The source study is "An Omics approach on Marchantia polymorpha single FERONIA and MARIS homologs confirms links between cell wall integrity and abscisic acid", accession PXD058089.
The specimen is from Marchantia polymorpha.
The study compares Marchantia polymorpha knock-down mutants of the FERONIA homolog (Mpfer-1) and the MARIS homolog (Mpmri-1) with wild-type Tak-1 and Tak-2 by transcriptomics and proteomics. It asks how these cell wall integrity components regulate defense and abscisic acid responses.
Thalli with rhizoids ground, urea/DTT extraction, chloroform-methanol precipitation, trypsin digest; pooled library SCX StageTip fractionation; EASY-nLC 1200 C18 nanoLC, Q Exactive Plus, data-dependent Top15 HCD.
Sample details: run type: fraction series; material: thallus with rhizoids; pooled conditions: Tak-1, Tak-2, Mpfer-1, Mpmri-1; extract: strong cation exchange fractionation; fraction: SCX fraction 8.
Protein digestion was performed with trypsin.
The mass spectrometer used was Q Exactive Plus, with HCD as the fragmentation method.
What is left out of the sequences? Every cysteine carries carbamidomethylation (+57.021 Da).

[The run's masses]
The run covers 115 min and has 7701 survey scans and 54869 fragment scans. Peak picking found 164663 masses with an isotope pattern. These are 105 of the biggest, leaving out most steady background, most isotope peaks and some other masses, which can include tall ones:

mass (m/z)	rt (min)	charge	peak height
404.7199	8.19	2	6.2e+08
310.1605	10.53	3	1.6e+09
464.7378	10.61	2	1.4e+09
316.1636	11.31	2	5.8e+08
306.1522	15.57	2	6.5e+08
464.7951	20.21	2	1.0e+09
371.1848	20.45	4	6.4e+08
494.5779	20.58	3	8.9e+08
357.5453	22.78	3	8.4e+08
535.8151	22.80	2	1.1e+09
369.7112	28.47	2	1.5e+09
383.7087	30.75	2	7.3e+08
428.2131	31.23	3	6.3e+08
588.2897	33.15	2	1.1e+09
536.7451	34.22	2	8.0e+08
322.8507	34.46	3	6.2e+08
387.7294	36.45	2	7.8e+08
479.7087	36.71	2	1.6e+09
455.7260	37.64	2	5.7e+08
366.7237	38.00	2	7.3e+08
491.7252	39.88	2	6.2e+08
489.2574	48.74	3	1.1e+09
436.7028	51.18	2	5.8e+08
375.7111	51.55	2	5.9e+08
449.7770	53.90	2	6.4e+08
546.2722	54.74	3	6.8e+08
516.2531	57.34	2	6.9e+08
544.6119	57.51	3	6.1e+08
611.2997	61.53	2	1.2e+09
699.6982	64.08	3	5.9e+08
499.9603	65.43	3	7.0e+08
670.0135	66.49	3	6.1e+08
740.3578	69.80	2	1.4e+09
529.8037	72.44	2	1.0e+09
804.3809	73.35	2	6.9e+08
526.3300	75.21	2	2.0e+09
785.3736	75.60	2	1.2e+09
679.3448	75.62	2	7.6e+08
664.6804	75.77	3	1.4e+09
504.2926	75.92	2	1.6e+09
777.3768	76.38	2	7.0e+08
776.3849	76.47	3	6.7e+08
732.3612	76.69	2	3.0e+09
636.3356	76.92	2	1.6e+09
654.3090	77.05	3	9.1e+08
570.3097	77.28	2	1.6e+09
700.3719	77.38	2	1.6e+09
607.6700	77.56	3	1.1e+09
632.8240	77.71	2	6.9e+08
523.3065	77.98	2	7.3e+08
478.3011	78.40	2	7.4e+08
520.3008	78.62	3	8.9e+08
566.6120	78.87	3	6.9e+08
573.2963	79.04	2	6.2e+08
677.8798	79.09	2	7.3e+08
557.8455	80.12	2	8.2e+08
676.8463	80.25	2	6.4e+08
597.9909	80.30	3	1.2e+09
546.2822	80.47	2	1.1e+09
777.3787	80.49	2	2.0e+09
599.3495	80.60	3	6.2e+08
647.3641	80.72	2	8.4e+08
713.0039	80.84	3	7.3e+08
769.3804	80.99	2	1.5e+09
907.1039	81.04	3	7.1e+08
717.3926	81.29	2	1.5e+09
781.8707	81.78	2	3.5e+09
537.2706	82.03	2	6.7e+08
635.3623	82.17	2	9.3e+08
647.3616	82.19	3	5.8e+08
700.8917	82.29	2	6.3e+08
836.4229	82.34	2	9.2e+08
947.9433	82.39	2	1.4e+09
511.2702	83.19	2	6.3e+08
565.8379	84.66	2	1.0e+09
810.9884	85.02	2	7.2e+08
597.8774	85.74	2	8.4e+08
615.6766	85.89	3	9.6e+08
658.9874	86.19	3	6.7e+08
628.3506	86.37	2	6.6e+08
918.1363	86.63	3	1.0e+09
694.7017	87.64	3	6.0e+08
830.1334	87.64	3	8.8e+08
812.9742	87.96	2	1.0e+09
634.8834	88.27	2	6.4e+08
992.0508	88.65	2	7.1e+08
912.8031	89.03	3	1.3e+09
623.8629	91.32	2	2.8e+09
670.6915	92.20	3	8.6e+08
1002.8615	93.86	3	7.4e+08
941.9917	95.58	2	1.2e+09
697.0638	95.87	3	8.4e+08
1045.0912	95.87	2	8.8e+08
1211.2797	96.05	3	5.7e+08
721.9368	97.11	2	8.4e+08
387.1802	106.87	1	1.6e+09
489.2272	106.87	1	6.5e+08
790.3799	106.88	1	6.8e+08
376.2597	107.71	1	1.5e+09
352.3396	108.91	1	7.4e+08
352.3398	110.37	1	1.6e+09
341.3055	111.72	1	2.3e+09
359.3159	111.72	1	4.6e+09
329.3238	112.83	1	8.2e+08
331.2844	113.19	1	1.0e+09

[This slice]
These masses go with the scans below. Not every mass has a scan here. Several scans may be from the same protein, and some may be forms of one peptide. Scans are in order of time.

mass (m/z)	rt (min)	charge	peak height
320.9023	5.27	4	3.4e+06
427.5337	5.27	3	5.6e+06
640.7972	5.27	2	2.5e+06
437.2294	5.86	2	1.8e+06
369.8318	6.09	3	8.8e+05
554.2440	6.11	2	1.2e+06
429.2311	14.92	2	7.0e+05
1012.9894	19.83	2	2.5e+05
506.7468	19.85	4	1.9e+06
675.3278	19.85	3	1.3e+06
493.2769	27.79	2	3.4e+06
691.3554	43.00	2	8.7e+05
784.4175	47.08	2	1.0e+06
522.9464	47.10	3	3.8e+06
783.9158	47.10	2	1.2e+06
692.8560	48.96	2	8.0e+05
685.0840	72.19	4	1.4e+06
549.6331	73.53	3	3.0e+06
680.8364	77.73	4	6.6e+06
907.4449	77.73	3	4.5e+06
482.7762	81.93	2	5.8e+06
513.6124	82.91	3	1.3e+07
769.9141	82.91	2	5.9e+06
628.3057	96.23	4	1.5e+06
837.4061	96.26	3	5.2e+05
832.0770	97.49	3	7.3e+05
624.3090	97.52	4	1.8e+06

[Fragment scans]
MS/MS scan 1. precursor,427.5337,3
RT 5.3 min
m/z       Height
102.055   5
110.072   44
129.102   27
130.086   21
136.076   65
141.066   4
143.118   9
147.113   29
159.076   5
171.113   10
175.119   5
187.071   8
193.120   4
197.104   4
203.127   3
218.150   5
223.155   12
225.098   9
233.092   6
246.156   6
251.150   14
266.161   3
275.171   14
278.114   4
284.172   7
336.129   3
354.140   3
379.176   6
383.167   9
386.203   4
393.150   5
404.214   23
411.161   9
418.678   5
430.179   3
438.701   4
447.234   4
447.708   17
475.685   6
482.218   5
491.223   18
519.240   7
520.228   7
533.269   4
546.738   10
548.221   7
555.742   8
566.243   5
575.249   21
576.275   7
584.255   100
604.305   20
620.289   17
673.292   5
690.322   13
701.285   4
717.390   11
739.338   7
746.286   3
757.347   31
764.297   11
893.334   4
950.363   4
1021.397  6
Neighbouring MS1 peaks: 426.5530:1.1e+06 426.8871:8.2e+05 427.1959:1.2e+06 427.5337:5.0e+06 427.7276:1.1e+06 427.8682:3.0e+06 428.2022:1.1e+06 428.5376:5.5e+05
Peak identities: y1 (147.113) | y2 (218.150) | y3 (275.171) | y4 (404.214) | y5 (519.240) | y6 (620.289) | y7 (757.347) | y7^2+ (379.176) | y8^2+ (447.708) | y9^2+ (491.223) | y10^2+ (555.742) | y11^2+ (584.255) | b2 (171.113) | y1-18 (129.102) | y1-17 (130.086) | y4-18 (386.203) | y7-18 (739.338) | y8-18^2+ (438.701) | y9-18^2+ (482.218) | y10-18^2+ (546.738) | y11-18^2+ (575.249) | a2 (143.118) | internal-GE-28 (159.076) | internal-GE (187.071) | internal-SH-28 (197.104) | internal-SH (225.098) | internal-ESH-18 (336.129) | internal-ESH (354.140) | internal-GESH (411.161) | E immonium (102.055) | H immonium (110.072)
Match: LGESHHTDEGAK
Confidence: 0.99
Source protein: Uncharacterized protein (Mp_1g20920, A0AAF6ASG5)

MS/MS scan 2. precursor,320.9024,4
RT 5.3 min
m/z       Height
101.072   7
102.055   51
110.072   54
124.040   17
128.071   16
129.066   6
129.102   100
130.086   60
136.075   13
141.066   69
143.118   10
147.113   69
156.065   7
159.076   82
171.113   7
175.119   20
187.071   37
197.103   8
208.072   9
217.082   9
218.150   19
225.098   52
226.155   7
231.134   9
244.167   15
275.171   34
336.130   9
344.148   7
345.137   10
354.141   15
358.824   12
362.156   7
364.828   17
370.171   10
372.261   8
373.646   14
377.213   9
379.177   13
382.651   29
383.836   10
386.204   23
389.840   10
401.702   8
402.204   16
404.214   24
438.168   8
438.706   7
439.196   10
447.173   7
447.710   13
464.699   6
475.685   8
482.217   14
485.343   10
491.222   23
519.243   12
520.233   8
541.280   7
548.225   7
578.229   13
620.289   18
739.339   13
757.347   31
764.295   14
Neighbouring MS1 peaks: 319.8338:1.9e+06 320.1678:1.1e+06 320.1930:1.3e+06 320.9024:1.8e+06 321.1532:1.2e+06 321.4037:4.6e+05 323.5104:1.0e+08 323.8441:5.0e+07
Same neutral mass as scan 1, at another charge and at about the same time. The peaks in common include that scan's y3, y4, y5, y6, y7, y7^2+, y8^2+ and y9^2+.
Peak identities: y1 (147.113) | y2 (218.150) | y3 (275.171) | y4 (404.214) | y5 (519.243) | y6 (620.289) | y7 (757.347) | y7^2+ (379.177) | y8^2+ (447.710) | y9^2+ (491.222) | y11^3+ (389.840) | b2 (171.113) | b8^2+ (439.196) | y1-18 (129.102) | y1-17 (130.086) | y4-18 (386.204) | y7-18 (739.339) | y7-18^2+ (370.171) | y8-18^2+ (438.706) | y9-18^2+ (482.217) | a2 (143.118) | internal-ESH-18 (336.130) | internal-SHH-18 (344.148) | internal-ESH (354.141) | internal-SHH (362.156) | E immonium (102.055) | H immonium (110.072)
Match: LGESHHTDEGAK
Confidence: 0.99
Source protein: Uncharacterized protein (Mp_1g20920, A0AAF6ASG5)

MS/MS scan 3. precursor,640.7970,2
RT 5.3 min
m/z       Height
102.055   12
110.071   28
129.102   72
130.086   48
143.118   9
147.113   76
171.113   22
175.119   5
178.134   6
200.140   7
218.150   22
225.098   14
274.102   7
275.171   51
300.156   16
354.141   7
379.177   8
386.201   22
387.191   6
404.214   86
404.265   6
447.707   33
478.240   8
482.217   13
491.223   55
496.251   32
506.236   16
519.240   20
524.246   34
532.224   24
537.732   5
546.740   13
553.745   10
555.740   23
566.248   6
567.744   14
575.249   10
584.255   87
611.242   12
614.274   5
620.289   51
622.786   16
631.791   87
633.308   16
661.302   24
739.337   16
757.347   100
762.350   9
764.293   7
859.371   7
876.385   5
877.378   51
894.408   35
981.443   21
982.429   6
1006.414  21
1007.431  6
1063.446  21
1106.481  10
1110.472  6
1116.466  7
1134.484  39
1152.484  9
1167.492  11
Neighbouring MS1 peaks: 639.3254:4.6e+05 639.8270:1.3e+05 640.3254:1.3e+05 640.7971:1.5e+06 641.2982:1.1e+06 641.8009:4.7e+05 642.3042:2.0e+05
The same neutral mass as scan 1, in a different charge state and at about the same time. Recurring here: that scan's y5, y6, y7, y7^2+, y8^2+, y9^2+, y10^2+ and y11^2+.
Peak identities: y1 (147.113) | y2 (218.150) | y3 (275.171) | y4 (404.214) | y5 (519.240) | y6 (620.289) | y7 (757.347) | y7^2+ (379.177) | y8 (894.408) | y8^2+ (447.707) | y9 (981.443) | y9^2+ (491.223) | y10 (1110.472) | y10^2+ (555.740) | y11 (1167.492) | y11^2+ (584.255) | b2 (171.113) | b3 (300.156) | b4 (387.191) | b5 (524.246) | b6 (661.302) | b7 (762.350) | b8 (877.378) | b9 (1006.414) | b10 (1063.446) | b10^2+ (532.224) | b11 (1134.484) | b11^2+ (567.744) | y1-18 (129.102) | y1-17 (130.086) | y2-18 (200.140) | y4-18 (386.201) | y7-18 (739.337) | y9-18^2+ (482.217) | y10-18^2+ (546.740) | y11-18^2+ (575.249) | b5-18 (506.236) | b8-18 (859.371) | b11-18 (1116.466) | a2 (143.118) | a5 (496.251) | a6 (633.308) | a11 (1106.481) | p-18^2+ (631.791) | internal-SH (225.098) | internal-GES (274.102) | internal-ESH (354.141) | E immonium (102.055) | H immonium (110.071)
Match: LGESHHTDEGAK
Confidence: 0.99
Source protein: Uncharacterized protein (Mp_1g20920, A0AAF6ASG5)

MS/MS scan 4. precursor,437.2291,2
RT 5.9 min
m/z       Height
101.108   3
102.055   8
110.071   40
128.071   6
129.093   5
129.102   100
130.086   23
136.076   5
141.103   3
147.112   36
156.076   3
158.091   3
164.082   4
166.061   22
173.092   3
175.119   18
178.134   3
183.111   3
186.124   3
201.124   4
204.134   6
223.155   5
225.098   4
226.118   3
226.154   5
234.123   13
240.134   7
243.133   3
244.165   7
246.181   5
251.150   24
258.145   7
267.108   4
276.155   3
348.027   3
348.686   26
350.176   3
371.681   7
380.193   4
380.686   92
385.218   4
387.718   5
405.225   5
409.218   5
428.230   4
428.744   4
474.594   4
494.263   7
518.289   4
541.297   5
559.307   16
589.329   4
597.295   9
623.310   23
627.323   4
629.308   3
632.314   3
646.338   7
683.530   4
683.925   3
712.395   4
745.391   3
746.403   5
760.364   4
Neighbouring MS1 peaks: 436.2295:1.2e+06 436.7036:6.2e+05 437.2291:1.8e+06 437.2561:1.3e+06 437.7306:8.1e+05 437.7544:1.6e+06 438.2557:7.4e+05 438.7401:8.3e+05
Peak identities: y1 (147.112) | y2 (246.181) | y4 (494.263) | y5 (623.310) | y6 (760.364) | y6^2+ (380.686) | b2 (251.150) | b3 (380.193) | y1-18 (129.102) | y1-17 (130.086) | y5-64 (559.307) | y6-64^2+ (348.686) | y6-18^2+ (371.681) | a2 (223.155) | internal-HE (267.108) | K immonium (101.108) | E immonium (102.055) | H immonium (110.071)
Match: IHETM(+15.99)VK
Confidence: 0.98
Source protein: Uncharacterized protein (Mp_1g20920, A0AAF6ASG5)

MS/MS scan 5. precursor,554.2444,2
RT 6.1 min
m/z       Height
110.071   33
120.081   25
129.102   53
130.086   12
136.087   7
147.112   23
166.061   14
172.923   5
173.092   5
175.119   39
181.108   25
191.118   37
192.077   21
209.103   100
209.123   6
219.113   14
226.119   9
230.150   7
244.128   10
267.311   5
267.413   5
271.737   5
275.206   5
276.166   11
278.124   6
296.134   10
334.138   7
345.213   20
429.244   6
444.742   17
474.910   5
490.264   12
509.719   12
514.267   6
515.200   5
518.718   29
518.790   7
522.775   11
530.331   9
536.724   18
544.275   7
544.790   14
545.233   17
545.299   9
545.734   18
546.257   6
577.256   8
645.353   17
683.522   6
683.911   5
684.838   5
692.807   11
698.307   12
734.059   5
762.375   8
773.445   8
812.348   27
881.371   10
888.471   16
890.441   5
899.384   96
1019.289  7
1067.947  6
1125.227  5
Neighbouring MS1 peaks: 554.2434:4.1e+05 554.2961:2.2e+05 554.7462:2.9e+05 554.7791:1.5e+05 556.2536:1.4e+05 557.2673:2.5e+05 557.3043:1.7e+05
Peak identities: y1 (175.119) | y6 (698.307) | y7 (812.348) | y8 (899.384) | y9^2+ (518.718) | b2 (209.103) | b3 (296.134) | y8-18 (881.371) | y9-18^2+ (509.719) | b3-18 (278.124) | a2 (181.108) | p-18^2+ (545.233) | p-17^2+ (545.734) | H immonium (110.071) | F immonium (120.081)
Match: AHSNSSSFDR
Confidence: 0.90
Source protein: Uncharacterized protein (Mp_1g20920, A0AAF6ASG5)
Likely interfering peptide: AFDKDGKPTK, 2+, precursor 553.80. Ions: y1 (147.112) | b2 (219.113) | b3 (334.138) | y3 (345.213) | y5 (530.331) | b5 (577.256) | y6 (645.353) | b7 (762.375) | y7 (773.445) | y8 (888.471)

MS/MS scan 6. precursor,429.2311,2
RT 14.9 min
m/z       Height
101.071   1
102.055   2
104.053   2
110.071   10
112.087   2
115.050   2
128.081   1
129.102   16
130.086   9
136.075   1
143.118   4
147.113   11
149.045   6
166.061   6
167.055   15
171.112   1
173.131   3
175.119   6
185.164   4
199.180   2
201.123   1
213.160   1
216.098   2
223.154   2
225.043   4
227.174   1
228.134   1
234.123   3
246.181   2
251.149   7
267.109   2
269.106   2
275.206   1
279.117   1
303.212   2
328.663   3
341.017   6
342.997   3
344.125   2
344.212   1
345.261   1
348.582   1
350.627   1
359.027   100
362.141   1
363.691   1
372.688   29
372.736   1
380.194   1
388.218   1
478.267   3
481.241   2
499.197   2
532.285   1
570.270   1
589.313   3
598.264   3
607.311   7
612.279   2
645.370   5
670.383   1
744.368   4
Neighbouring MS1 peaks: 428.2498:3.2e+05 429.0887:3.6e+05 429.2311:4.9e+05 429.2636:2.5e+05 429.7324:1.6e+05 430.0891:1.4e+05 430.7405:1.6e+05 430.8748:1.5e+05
Against scan 4, this peptide measures about 16.00 Da lighter. Recurring here: that scan's b2, b3, y1 and y2. Shifted by that mass, divided by the ion's charge: that scan's y4 to 478.267, y5 to 607.311, y6 to 744.368, y6^2+ to 372.688.
Peak identities: y1 (147.113) | y2 (246.181) | y4 (478.267) | y5 (607.311) | y6 (744.368) | y6^2+ (372.688) | b2 (251.149) | b3 (380.194) | b4 (481.241) | b5 (612.279) | y1-18 (129.102) | y1-17 (130.086) | a2 (223.154) | internal-HETM (499.197) | E immonium (102.055) | M immonium (104.053) | H immonium (110.071)
Match: IHETMVK
Confidence: 0.99
Source protein: Uncharacterized protein (Mp_1g20920, A0AAF6ASG5)

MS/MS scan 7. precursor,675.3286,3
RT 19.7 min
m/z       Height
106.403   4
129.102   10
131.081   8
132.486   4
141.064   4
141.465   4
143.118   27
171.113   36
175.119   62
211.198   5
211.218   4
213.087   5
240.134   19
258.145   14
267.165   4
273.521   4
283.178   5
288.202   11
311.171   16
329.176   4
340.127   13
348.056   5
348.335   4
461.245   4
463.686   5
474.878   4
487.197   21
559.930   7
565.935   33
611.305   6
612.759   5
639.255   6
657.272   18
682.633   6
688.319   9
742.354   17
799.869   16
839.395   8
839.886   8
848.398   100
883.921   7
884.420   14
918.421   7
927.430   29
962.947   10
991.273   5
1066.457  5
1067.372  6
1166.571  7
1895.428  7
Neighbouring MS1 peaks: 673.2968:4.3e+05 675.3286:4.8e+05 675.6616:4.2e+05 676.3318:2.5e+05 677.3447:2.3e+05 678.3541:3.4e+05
Peak identities: y11 (1166.571) | y14^2+ (742.354) | y15^2+ (799.869) | y16^2+ (848.398) | y17^2+ (883.921) | y18^2+ (927.430) | y19^2+ (962.947) | b2 (171.113) | b3 (258.145) | b4 (329.176) | y1-18 (129.102) | y16-18^2+ (839.395) | y16-17^2+ (839.886) | y18-18^2+ (918.421) | b3-18 (240.134) | b4-18 (311.171) | a2 (143.118) | internal-PD (213.087) | y17^2+ isotope (884.420)
Match: VASAPDSTESSPRPSPHSSK
Confidence: 0.90
Source protein: Uncharacterized protein (Mp_1g20920, A0AAF6ASG5)

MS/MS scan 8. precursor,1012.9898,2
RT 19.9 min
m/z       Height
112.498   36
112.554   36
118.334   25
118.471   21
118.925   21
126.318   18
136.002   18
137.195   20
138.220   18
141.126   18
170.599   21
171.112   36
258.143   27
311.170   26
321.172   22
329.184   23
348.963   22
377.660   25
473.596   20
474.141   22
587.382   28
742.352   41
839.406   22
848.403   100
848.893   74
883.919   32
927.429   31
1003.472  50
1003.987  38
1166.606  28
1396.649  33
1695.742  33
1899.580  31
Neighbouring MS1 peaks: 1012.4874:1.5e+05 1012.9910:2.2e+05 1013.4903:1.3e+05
Peak identities: y3 (321.172) | y11 (1166.606) | y13 (1396.649) | y14^2+ (742.352) | y16^2+ (848.403) | y17^2+ (883.919) | y18^2+ (927.429) | b2 (171.112) | b3 (258.143) | b4 (329.184) | y16-18^2+ (839.406) | b4-18 (311.170) | p-18^2+ (1003.472) | p-17^2+ (1003.987)
Match: VASAPDSTESSPRPSPHSSK isolated at M+1
Confidence: 0.90
Source protein: Uncharacterized protein (Mp_1g20920, A0AAF6ASG5)

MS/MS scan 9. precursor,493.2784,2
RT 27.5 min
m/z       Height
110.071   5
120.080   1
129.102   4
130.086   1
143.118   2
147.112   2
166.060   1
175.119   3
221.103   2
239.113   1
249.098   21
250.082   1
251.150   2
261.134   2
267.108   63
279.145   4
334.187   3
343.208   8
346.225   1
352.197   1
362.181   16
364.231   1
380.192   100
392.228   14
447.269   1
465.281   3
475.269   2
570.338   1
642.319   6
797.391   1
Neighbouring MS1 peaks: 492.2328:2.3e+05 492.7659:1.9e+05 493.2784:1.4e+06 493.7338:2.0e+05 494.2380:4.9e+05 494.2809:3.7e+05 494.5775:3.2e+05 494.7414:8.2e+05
Peak identities: none made
Match: unassigned

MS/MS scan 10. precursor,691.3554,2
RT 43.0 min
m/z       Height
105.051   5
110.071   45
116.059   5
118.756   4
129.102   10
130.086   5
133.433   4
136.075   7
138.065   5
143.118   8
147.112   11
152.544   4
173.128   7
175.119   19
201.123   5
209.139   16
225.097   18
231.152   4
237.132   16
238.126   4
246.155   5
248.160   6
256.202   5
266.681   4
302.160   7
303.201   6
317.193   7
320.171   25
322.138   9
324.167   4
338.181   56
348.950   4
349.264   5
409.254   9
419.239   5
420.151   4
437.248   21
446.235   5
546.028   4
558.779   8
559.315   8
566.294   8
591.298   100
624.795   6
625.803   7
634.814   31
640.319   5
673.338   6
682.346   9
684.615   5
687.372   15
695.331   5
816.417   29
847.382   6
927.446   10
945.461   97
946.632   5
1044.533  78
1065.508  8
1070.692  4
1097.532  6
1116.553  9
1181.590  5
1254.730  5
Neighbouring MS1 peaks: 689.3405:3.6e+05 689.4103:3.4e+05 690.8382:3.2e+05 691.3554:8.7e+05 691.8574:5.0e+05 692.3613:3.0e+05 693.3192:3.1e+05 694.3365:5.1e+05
Peak identities: y1 (175.119) | y2 (246.155) | y3 (317.193) | y4 (446.235) | y5 (559.315) | y6 (687.372) | y7 (816.417) | y8 (945.461) | y9 (1044.533) | y10 (1181.590) | y10^2+ (591.298) | y11^2+ (634.814) | b2 (201.123) | b3 (338.181) | b4 (437.248) | b5 (566.294) | b6 (695.331) | b9 (1065.508) | y8-18 (927.446) | y11-18^2+ (625.803) | b3-18 (320.171) | b4-18 (419.239) | a2 (173.128) | a4 (409.254) | p-18^2+ (682.346) | internal-HV-28 (209.139) | internal-SH (225.097) | internal-HV (237.132) | internal-SHV (324.167) | H immonium (110.071)
Match: LSHVEEQLEAAR
Confidence: 0.99
Source protein: Uncharacterized protein (Mp_1g20920, A0AAF6ASG5)

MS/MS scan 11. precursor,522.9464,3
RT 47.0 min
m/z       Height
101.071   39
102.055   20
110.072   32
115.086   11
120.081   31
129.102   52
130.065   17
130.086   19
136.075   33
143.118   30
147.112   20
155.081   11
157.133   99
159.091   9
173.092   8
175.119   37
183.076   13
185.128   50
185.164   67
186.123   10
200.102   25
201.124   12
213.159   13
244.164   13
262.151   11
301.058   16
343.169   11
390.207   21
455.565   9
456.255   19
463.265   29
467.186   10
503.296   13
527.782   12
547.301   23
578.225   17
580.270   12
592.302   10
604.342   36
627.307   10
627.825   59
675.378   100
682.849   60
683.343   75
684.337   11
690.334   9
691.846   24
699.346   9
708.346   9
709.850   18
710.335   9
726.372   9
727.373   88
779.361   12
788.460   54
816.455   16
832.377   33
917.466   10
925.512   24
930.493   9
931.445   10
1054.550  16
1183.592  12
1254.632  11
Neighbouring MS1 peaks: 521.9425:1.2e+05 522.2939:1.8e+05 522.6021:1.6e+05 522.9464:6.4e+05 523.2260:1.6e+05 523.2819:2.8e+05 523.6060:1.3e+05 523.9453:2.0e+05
Peak identities: y1 (175.119) | y2 (262.151) | y3 (390.207) | y4 (503.296) | y5 (604.342) | y6 (675.378) | y7 (788.460) | y8 (925.512) | y8^2+ (463.265) | y9 (1054.550) | y9^2+ (527.782) | y10 (1183.592) | y10^2+ (592.302) | y11 (1254.632) | y11^2+ (627.825) | y12^2+ (691.846) | y13^2+ (727.373) | b2 (185.128) | b7 (779.361) | y12-18^2+ (682.849) | y12-17^2+ (683.343) | a2 (157.133) | internal-AT-18 (155.081) | internal-AT (173.092) | internal-AQ (200.102) | internal-AEEH (467.186) | Q immonium (101.071) | E immonium (102.055) | H immonium (110.072)
Match: LAQAEEHLATLQSR
Confidence: 0.99
Source protein: Uncharacterized protein (Mp_1g20920, A0AAF6ASG5)

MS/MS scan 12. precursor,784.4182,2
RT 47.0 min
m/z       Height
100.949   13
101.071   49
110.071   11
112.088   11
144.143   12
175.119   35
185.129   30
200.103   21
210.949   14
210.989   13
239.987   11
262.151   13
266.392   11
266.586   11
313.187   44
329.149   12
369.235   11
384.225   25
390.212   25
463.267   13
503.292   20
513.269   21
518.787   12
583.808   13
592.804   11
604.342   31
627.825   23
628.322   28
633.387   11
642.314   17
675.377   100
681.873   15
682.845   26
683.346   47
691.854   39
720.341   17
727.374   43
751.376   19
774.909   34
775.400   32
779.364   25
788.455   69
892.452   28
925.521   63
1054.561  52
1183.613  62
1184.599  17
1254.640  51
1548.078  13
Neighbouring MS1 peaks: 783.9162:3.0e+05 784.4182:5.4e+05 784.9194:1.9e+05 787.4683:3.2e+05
Peak identities: y1 (175.119) | y2 (262.151) | y3 (390.212) | y4 (503.292) | y5 (604.342) | y6 (675.377) | y7 (788.455) | y8 (925.521) | y8^2+ (463.267) | y9 (1054.561) | y10 (1183.613) | y11 (1254.640) | y11^2+ (627.825) | y12^2+ (691.854) | y13^2+ (727.374) | b2 (185.129) | b3 (313.187) | b4 (384.225) | b5 (513.269) | b6 (642.314) | b7 (779.364) | b8 (892.452) | y12-18^2+ (682.845) | y12-17^2+ (683.346) | a7 (751.376) | p-18^2+ (774.909) | p-17^2+ (775.400) | internal-AQ (200.103) | Q immonium (101.071) | H immonium (110.071) | R-17 immonium (112.088) | y11^2+ isotope (628.322)
Match: LAQAEEHLATLQSR isolated at M+1
Confidence: 0.99
Source protein: Uncharacterized protein (Mp_1g20920, A0AAF6ASG5)

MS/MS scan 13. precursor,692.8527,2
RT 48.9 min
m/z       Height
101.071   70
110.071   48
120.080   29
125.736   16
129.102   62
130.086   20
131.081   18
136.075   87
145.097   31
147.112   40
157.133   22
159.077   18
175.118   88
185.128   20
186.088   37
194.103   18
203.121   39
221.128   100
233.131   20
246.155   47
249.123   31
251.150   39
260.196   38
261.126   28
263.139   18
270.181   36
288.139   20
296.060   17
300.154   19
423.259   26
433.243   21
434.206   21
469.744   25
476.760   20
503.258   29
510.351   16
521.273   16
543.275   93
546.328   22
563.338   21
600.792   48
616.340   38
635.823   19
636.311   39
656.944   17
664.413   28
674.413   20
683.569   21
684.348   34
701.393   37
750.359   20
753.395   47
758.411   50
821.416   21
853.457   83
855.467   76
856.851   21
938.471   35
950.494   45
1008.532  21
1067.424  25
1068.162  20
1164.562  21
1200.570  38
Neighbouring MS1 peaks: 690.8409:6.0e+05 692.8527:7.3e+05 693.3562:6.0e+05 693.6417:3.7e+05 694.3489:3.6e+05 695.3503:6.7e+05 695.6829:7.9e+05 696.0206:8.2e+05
Peak identities: y1 (175.118) | y2 (246.155) | y4 (503.258) | y5 (616.340) | y6 (753.395) | y8 (938.471) | y8^2+ (469.744) | y9^2+ (543.275) | y10 (1200.570) | y10^2+ (600.792) | y11^2+ (636.311) | b2 (185.128) | b3 (300.154) | a2 (157.133) | Q immonium (101.071) | H immonium (110.071) | F immonium (120.080)
Match: LADFGQHLQEAR
Confidence: 0.99
Source protein: Uncharacterized protein (Mp_1g20920, A0AAF6ASG5)

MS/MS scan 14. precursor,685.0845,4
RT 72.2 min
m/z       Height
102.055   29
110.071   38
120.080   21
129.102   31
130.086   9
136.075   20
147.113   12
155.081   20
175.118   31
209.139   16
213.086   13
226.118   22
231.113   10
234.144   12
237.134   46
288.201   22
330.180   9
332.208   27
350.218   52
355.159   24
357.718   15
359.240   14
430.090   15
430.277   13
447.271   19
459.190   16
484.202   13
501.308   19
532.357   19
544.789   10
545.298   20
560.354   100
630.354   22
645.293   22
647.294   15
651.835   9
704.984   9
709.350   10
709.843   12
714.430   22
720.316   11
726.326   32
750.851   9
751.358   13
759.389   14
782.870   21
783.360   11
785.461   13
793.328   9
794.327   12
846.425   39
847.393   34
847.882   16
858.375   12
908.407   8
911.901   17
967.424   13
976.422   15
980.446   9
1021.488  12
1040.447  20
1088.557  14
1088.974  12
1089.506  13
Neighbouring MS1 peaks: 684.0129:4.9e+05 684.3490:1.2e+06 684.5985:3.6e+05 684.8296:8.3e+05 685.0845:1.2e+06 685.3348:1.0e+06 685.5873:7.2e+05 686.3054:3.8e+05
Peak identities: y1 (175.118) | y2 (288.201) | y3 (359.240) | y4 (430.277) | y5 (501.308) | y6 (630.354) | y7 (759.389) | y8 (846.425) | y10 (1088.557) | y10^2+ (544.789) | y12^2+ (651.835) | y13^2+ (709.350) | y14^2+ (782.870) | y15^2+ (847.393) | y16^2+ (911.901) | y17^2+ (976.422) | y19^2+ (1040.447) | y20^2+ (1088.974) | y20^3+ (726.326) | b2 (237.134) | b3 (350.218) | b4 (447.271) | b5 (560.354) | b7 (714.430) | b7^2+ (357.718) | b8 (785.461) | y17-18^2+ (967.424) | b3-18 (332.208) | b18-18^2+ (980.446) | a2 (209.139) | a5 (532.357) | internal-PG (155.081) | internal-PGA (226.118) | internal-PGAE (355.159) | internal-PGAEE (484.202) | E immonium (102.055) | H immonium (110.071)
Match: HVLPLPGAEEEM(+15.99)DDVNKSEEAAAIR isolated at M+1
Confidence: 0.99
Source protein: Pescadillo homolog (AXG93_138s1080, A0A176VMK7)

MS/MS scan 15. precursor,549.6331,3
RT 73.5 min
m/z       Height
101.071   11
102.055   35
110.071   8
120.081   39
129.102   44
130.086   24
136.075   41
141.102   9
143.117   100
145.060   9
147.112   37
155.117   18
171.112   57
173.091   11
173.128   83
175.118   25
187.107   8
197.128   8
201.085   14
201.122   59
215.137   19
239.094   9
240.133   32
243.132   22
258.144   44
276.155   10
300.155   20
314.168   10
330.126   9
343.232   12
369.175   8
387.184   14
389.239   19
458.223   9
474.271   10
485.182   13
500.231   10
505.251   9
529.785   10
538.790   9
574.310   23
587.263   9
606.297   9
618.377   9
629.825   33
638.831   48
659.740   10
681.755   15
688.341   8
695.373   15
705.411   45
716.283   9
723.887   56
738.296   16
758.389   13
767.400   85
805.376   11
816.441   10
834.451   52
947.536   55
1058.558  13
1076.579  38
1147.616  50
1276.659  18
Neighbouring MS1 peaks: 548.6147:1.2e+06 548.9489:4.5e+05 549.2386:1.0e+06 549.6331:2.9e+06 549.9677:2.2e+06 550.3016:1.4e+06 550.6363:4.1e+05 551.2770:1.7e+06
Peak identities: y1 (147.112) | y2 (276.155) | y3 (389.239) | y5 (618.377) | y6 (705.411) | y7 (834.451) | y8 (947.536) | y8^2+ (474.271) | y9 (1076.579) | y9^2+ (538.790) | y10 (1147.616) | y10^2+ (574.310) | y11 (1276.659) | y11^2+ (638.831) | y12^2+ (695.373) | y13^2+ (723.887) | y14^2+ (767.400) | b2 (201.122) | b3 (258.144) | b12^2+ (629.825) | y1-18 (129.102) | y1-17 (130.086) | y7-18 (816.441) | y9-18 (1058.558) | y9-18^2+ (529.785) | y14-18^2+ (758.389) | b3-18 (240.133) | a2 (173.128) | internal-GL-28 (143.117) | internal-SG (145.060) | internal-GL (171.112) | internal-EA-28 (173.091) | internal-EA (201.085) | internal-LE-28 (215.137) | internal-LE (243.132) | internal-GLE (300.155) | internal-LEA (314.168) | internal-EAE (330.126) | internal-TKL (343.232) | internal-SGLE (387.184) | E immonium (102.055)
Match: LSGLEAELESTKLEK
Confidence: 0.99
Source protein: Uncharacterized protein (Mp_1g20920, A0AAF6ASG5)

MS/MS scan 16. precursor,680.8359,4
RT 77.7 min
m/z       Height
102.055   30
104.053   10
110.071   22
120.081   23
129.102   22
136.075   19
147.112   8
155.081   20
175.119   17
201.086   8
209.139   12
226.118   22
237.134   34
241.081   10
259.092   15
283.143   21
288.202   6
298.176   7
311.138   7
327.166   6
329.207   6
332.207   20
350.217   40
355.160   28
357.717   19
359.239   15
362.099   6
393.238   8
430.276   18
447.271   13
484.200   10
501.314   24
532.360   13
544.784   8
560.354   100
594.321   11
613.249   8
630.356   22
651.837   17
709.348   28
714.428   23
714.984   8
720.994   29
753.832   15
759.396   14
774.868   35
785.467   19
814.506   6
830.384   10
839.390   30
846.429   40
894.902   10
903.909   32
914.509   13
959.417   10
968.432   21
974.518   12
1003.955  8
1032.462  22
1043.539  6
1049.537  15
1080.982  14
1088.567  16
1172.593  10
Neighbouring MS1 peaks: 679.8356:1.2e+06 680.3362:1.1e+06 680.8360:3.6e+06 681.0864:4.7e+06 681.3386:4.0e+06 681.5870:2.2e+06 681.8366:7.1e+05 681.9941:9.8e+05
Peak identities: y1 (175.119) | y2 (288.202) | y3 (359.239) | y4 (430.276) | y5 (501.314) | y6 (630.356) | y7 (759.396) | y8 (846.429) | y9 (974.518) | y10 (1088.567) | y10^2+ (544.784) | y11^2+ (594.321) | y12^2+ (651.837) | y13^2+ (709.348) | y14^2+ (774.868) | y15^2+ (839.390) | y16^2+ (903.909) | y17^2+ (968.432) | y18^2+ (1003.955) | y19^2+ (1032.462) | y20^2+ (1080.982) | y20^3+ (720.994) | b2 (237.134) | b3 (350.217) | b4 (447.271) | b5 (560.354) | b6^2+ (329.207) | b7 (714.428) | b7^2+ (357.717) | b8 (785.467) | b8^2+ (393.238) | b9 (914.509) | b11 (1172.593) | y15-18^2+ (830.384) | y16-18^2+ (894.902) | b3-18 (332.207) | a2 (209.139) | a5 (532.360) | internal-PG (155.081) | internal-AE (201.086) | internal-PGA (226.118) | internal-EE-18 (241.081) | internal-EE (259.092) | internal-PGAE (355.160) | internal-MDD (362.099) | internal-PGAEE (484.200) | internal-PGAEEE (613.249) | E immonium (102.055) | M immonium (104.053) | H immonium (110.071)
Match: HVLPLPGAEEEMDDVNKSEEAAAIR
Confidence: 0.99
Source protein: Pescadillo homolog (AXG93_138s1080, A0A176VMK7)

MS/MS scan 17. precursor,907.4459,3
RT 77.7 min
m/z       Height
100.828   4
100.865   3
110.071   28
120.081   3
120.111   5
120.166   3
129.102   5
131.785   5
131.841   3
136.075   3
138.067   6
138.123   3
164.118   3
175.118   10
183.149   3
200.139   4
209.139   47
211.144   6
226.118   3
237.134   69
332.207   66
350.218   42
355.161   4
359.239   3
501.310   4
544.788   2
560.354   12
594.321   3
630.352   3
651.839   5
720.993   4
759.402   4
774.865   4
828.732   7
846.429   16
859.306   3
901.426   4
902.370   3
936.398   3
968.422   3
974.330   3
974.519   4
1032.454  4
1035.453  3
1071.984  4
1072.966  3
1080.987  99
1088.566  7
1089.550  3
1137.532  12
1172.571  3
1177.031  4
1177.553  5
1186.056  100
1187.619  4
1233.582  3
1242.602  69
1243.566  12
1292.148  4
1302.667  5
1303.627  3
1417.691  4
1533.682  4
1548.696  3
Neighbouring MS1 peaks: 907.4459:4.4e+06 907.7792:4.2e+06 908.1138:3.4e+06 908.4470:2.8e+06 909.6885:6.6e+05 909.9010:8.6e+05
Same neutral mass as scan 16, in a different charge state and at about the same time. Recurring here: scan 16's y10, y10^2+, y11^2+, y12^2+, y14^2+, y17^2+, y19^2+ and y20^2+.
Peak identities: y1 (175.118) | y3 (359.239) | y5 (501.310) | y6 (630.352) | y7 (759.402) | y8 (846.429) | y9 (974.519) | y10 (1088.566) | y10^2+ (544.788) | y11 (1187.619) | y11^2+ (594.321) | y12 (1302.667) | y12^2+ (651.839) | y13 (1417.691) | y14^2+ (774.865) | y17^2+ (968.422) | y19^2+ (1032.454) | y20^2+ (1080.987) | y21^2+ (1137.532) | y22^2+ (1186.056) | y23^2+ (1242.602) | y23^3+ (828.732) | y24^2+ (1292.148) | b2 (237.134) | b3 (350.218) | b5 (560.354) | b12 (1303.627) | b14 (1533.682) | y20-18^2+ (1071.984) | y22-18^2+ (1177.031) | y22-17^2+ (1177.553) | y23-18^2+ (1233.582) | b3-18 (332.207) | a2 (209.139) | p-18^3+ (901.426) | internal-LP-28 (183.149) | internal-LP (211.144) | internal-PGA (226.118) | internal-PGAE (355.161) | H immonium (110.071)
Match: HVLPLPGAEEEMDDVNKSEEAAAIR
Confidence: 0.99
Source protein: Pescadillo homolog (AXG93_138s1080, A0A176VMK7)

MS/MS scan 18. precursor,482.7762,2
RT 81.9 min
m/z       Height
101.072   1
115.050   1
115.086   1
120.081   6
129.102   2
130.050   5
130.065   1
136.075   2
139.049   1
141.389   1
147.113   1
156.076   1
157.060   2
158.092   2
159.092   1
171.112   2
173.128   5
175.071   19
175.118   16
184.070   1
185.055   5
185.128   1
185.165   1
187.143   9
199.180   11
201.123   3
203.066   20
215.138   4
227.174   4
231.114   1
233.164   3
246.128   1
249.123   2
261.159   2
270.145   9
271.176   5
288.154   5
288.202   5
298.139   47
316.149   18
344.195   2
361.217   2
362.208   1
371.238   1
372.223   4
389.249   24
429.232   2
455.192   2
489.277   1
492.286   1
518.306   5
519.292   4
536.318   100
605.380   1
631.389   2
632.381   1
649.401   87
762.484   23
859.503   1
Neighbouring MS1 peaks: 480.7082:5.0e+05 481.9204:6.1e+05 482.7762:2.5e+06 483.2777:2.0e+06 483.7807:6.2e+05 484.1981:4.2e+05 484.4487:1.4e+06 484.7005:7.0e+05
Peak identities: y1 (175.118) | y2 (288.202) | y3 (389.249) | y4 (536.318) | y5 (649.401) | y6 (762.484) | b2 (203.066) | b3 (316.149) | b4 (429.232) | y1-17 (158.092) | y2-17 (271.176) | y3-18 (371.238) | y3-17 (372.223) | y4-18 (518.306) | y4-17 (519.292) | y5-18 (631.389) | y5-17 (632.381) | b2-18 (185.055) | b3-18 (298.139) | a2 (175.071) | a3 (288.154) | internal-SL-28 (173.128) | internal-TI-28 (187.143) | internal-LL-28 (199.180) | internal-SL (201.123) | internal-TI (215.138) | internal-LL (227.174) | internal-LF-28 (233.164) | internal-FT (249.123) | internal-LF (261.159) | internal-LFT-18 (344.195) | internal-LFT (362.208) | F immonium (120.081)
Match: DSLLFTIR
Confidence: 0.99
Source protein: Pescadillo homolog (AXG93_138s1080, A0A176VMK7)

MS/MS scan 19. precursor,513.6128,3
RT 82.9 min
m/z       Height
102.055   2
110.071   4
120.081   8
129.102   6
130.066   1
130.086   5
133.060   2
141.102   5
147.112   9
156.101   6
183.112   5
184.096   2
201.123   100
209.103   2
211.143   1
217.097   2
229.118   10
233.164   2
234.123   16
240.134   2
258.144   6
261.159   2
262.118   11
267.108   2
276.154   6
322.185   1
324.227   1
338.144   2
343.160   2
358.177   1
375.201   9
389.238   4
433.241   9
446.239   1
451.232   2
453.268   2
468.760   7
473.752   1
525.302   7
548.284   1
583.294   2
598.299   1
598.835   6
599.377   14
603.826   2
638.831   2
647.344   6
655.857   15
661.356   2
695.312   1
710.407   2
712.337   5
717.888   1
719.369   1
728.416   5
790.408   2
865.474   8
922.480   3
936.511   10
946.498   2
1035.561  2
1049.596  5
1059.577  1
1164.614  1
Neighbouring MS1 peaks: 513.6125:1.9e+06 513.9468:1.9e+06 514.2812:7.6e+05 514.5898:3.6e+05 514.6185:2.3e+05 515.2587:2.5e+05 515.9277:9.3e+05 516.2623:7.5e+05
Peak identities: y1 (147.112) | y2 (276.154) | y3 (389.238) | y5 (599.377) | y6 (728.416) | y7 (865.474) | y7^2+ (433.241) | y8 (936.511) | y8^2+ (468.760) | y9 (1049.596) | y9^2+ (525.302) | y10^2+ (598.835) | y11^2+ (655.857) | b2 (229.118) | b3 (343.160) | y1-18 (129.102) | y1-17 (130.086) | y2-18 (258.144) | y2-17^2+ (130.066) | y6-18 (710.407) | y11-17^2+ (647.344) | a2 (201.123) | internal-AH (209.103) | internal-PL (211.143) | internal-FL-28 (233.164) | internal-NF-28 (234.123) | internal-FL (261.159) | internal-NF (262.118) | internal-HE (267.108) | internal-LAH (322.185) | internal-PLL (324.227) | internal-AHE (338.144) | internal-INF (375.201) | internal-NFLA (446.239) | internal-EPLL (453.268) | E immonium (102.055) | H immonium (110.071) | F immonium (120.081)
Match: DINFLAHEPLLEK
Confidence: 0.99
Source protein: Pescadillo homolog (AXG93_138s1080, A0A176VMK7)

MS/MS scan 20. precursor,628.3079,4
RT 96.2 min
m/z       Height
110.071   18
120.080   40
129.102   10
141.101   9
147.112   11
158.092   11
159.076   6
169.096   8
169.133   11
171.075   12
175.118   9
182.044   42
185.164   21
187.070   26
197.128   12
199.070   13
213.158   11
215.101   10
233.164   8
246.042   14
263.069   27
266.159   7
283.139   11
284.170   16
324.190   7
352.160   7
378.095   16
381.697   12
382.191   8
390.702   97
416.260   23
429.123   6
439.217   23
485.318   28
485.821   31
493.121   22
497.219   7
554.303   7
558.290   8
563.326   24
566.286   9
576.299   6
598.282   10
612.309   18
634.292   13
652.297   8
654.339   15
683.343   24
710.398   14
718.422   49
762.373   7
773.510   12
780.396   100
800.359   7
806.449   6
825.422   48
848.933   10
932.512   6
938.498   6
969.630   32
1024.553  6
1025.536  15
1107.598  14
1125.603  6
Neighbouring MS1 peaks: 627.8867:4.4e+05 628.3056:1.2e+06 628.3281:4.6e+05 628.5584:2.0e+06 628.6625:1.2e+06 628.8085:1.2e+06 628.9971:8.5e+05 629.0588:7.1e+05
Peak identities: y1 (147.112) | y2 (284.170) | y5 (612.309) | y6 (683.343) | y7 (780.396) | y7^2+ (390.702) | b2 (263.069) | b3 (378.095) | b4 (493.121) | y1-18 (129.102) | y2-18 (266.159) | y7-18^2+ (381.697) | y7-17^2+ (382.191) | b2-64 (199.070) | b4-64 (429.123) | b14-18^2+ (800.359) | internal-PADNVH (634.292) | H immonium (110.071) | F immonium (120.080)
Match: DM(+15.99)DDPLTMLHLFATLPADNVHK
Confidence: 0.90
Source protein: Pescadillo homolog (AXG93_138s1080, A0A176VMK7)
Likely interfering peptide: LVDTFPGQSIDFFGALR, 3+, precursor 628.33. Ions: y1 (175.118) | b2 (213.158) | y4 (416.260) | y5 (563.326) | b5 (576.299) | y6 (710.398) | y7 (825.422) | y9 (1025.536)

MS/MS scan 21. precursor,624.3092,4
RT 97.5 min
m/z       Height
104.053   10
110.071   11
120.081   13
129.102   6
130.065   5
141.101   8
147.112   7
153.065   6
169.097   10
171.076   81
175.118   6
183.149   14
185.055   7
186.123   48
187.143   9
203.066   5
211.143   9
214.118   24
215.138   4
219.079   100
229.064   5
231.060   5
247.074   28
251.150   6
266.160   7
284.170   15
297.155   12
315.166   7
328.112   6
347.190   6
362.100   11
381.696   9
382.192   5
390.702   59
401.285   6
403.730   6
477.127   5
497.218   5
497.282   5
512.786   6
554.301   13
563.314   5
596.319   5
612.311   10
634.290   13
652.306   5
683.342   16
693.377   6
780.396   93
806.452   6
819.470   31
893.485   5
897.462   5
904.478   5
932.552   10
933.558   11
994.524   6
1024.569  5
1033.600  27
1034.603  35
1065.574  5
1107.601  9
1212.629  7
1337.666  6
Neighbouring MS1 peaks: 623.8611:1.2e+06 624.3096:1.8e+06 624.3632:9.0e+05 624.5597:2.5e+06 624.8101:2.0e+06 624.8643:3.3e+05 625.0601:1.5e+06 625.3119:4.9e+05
Relative to scan 20, this peptide measures about 15.99 Da lighter. Shared peaks include that scan's y1, y2, y5, y6, y7 and y7^2+. Moved by the same mass: that scan's b2 to 247.074, b3 to 362.100, b4 to 477.127.
Peak identities: y1 (147.112) | y2 (284.170) | y4 (497.282) | y5 (612.311) | y6 (683.342) | y7 (780.396) | y7^2+ (390.702) | y8 (893.485) | y9 (994.524) | y10 (1065.574) | y11 (1212.629) | y16^2+ (904.478) | b2 (247.074) | b3 (362.100) | b4 (477.127) | y1-18 (129.102) | y2-18 (266.160) | y7-18^2+ (381.696) | y7-17^2+ (382.192) | b2-18 (229.064) | a2 (219.079) | internal-PA-28 (141.101) | internal-PA (169.097) | internal-PL-28 (183.149) | internal-LT-28 (187.143) | internal-DD-28 (203.066) | internal-PL (211.143) | internal-LT (215.138) | internal-DD (231.060) | internal-LH (251.150) | internal-DDP (328.112) | internal-PADNVH (634.290) | internal-PLTMLH (693.377) | M immonium (104.053) | H immonium (110.071) | F immonium (120.081)
Match: DMDDPLTMLHLFATLPADNVHK
Confidence: 0.99
Source protein: Pescadillo homolog (AXG93_138s1080, A0A176VMK7)
Likely interfering peptide: NVTLGFVDLLR, 2+, precursor 623.86. Ions: y1 (175.118) | b2 (214.118) | b3 (315.166) | y3 (401.285) | y7 (819.470) | y8 (932.552) | y9 (1033.600)

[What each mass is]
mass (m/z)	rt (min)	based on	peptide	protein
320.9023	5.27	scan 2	LGESHHTDEGAK	Uncharacterized protein (A0AAF6ASG5)
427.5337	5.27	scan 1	LGESHHTDEGAK	Uncharacterized protein (A0AAF6ASG5)
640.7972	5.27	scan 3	LGESHHTDEGAK	Uncharacterized protein (A0AAF6ASG5)
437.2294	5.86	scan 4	IHETM(+15.99)VK	Uncharacterized protein (A0AAF6ASG5)
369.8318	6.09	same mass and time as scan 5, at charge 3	AHSNSSSFDR	Uncharacterized protein (A0AAF6ASG5)
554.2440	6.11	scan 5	AHSNSSSFDR	Uncharacterized protein (A0AAF6ASG5)
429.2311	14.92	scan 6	IHETMVK	Uncharacterized protein (A0AAF6ASG5)
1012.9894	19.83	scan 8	VASAPDSTESSPRPSPHSSK isolated at M+1	Uncharacterized protein (A0AAF6ASG5)
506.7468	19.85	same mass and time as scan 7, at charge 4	VASAPDSTESSPRPSPHSSK	Uncharacterized protein (A0AAF6ASG5)
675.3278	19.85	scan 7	VASAPDSTESSPRPSPHSSK	Uncharacterized protein (A0AAF6ASG5)
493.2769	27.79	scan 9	unknown	-
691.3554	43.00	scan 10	LSHVEEQLEAAR	Uncharacterized protein (A0AAF6ASG5)
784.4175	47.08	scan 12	LAQAEEHLATLQSR isolated at M+1	Uncharacterized protein (A0AAF6ASG5)
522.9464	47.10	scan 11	LAQAEEHLATLQSR	Uncharacterized protein (A0AAF6ASG5)
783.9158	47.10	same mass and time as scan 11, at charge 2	LAQAEEHLATLQSR	Uncharacterized protein (A0AAF6ASG5)
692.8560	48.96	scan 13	LADFGQHLQEAR	Uncharacterized protein (A0AAF6ASG5)
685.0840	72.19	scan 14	HVLPLPGAEEEM(+15.99)DDVNKSEEAAAIR isolated at M+1	Pescadillo homolog (A0A176VMK7)
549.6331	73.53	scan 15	LSGLEAELESTKLEK	Uncharacterized protein (A0AAF6ASG5)
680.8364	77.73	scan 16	HVLPLPGAEEEMDDVNKSEEAAAIR	Pescadillo homolog (A0A176VMK7)
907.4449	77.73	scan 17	HVLPLPGAEEEMDDVNKSEEAAAIR	Pescadillo homolog (A0A176VMK7)
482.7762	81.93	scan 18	DSLLFTIR	Pescadillo homolog (A0A176VMK7)
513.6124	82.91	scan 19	DINFLAHEPLLEK	Pescadillo homolog (A0A176VMK7)
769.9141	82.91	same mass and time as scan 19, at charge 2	DINFLAHEPLLEK	Pescadillo homolog (A0A176VMK7)
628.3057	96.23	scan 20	DM(+15.99)DDPLTMLHLFATLPADNVHK	Pescadillo homolog (A0A176VMK7)
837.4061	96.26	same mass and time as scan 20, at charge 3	DM(+15.99)DDPLTMLHLFATLPADNVHK	Pescadillo homolog (A0A176VMK7)
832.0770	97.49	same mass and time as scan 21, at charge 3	DMDDPLTMLHLFATLPADNVHK	Pescadillo homolog (A0A176VMK7)
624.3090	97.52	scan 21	DMDDPLTMLHLFATLPADNVHK	Pescadillo homolog (A0A176VMK7)

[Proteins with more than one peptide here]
- Scans 1, 2, 3, 4, 5, 6, 7, 8, 10, 11, 12, 13 and 15: 8 peptides of Uncharacterized protein (Mp_1g20920, A0AAF6ASG5). These scans cover residues 18-37, 183-189, 205-216, 428-439, 565-578, 596-607, 717-726 and 830-844 of its 1229 residues.
- Scans 14, 16, 17, 18, 19, 20 and 21: 4 peptides of Pescadillo homolog (AXG93_138s1080, A0A176VMK7). These scans cover residues 79-91, 143-164, 318-325 and 426-450 of its 569 residues.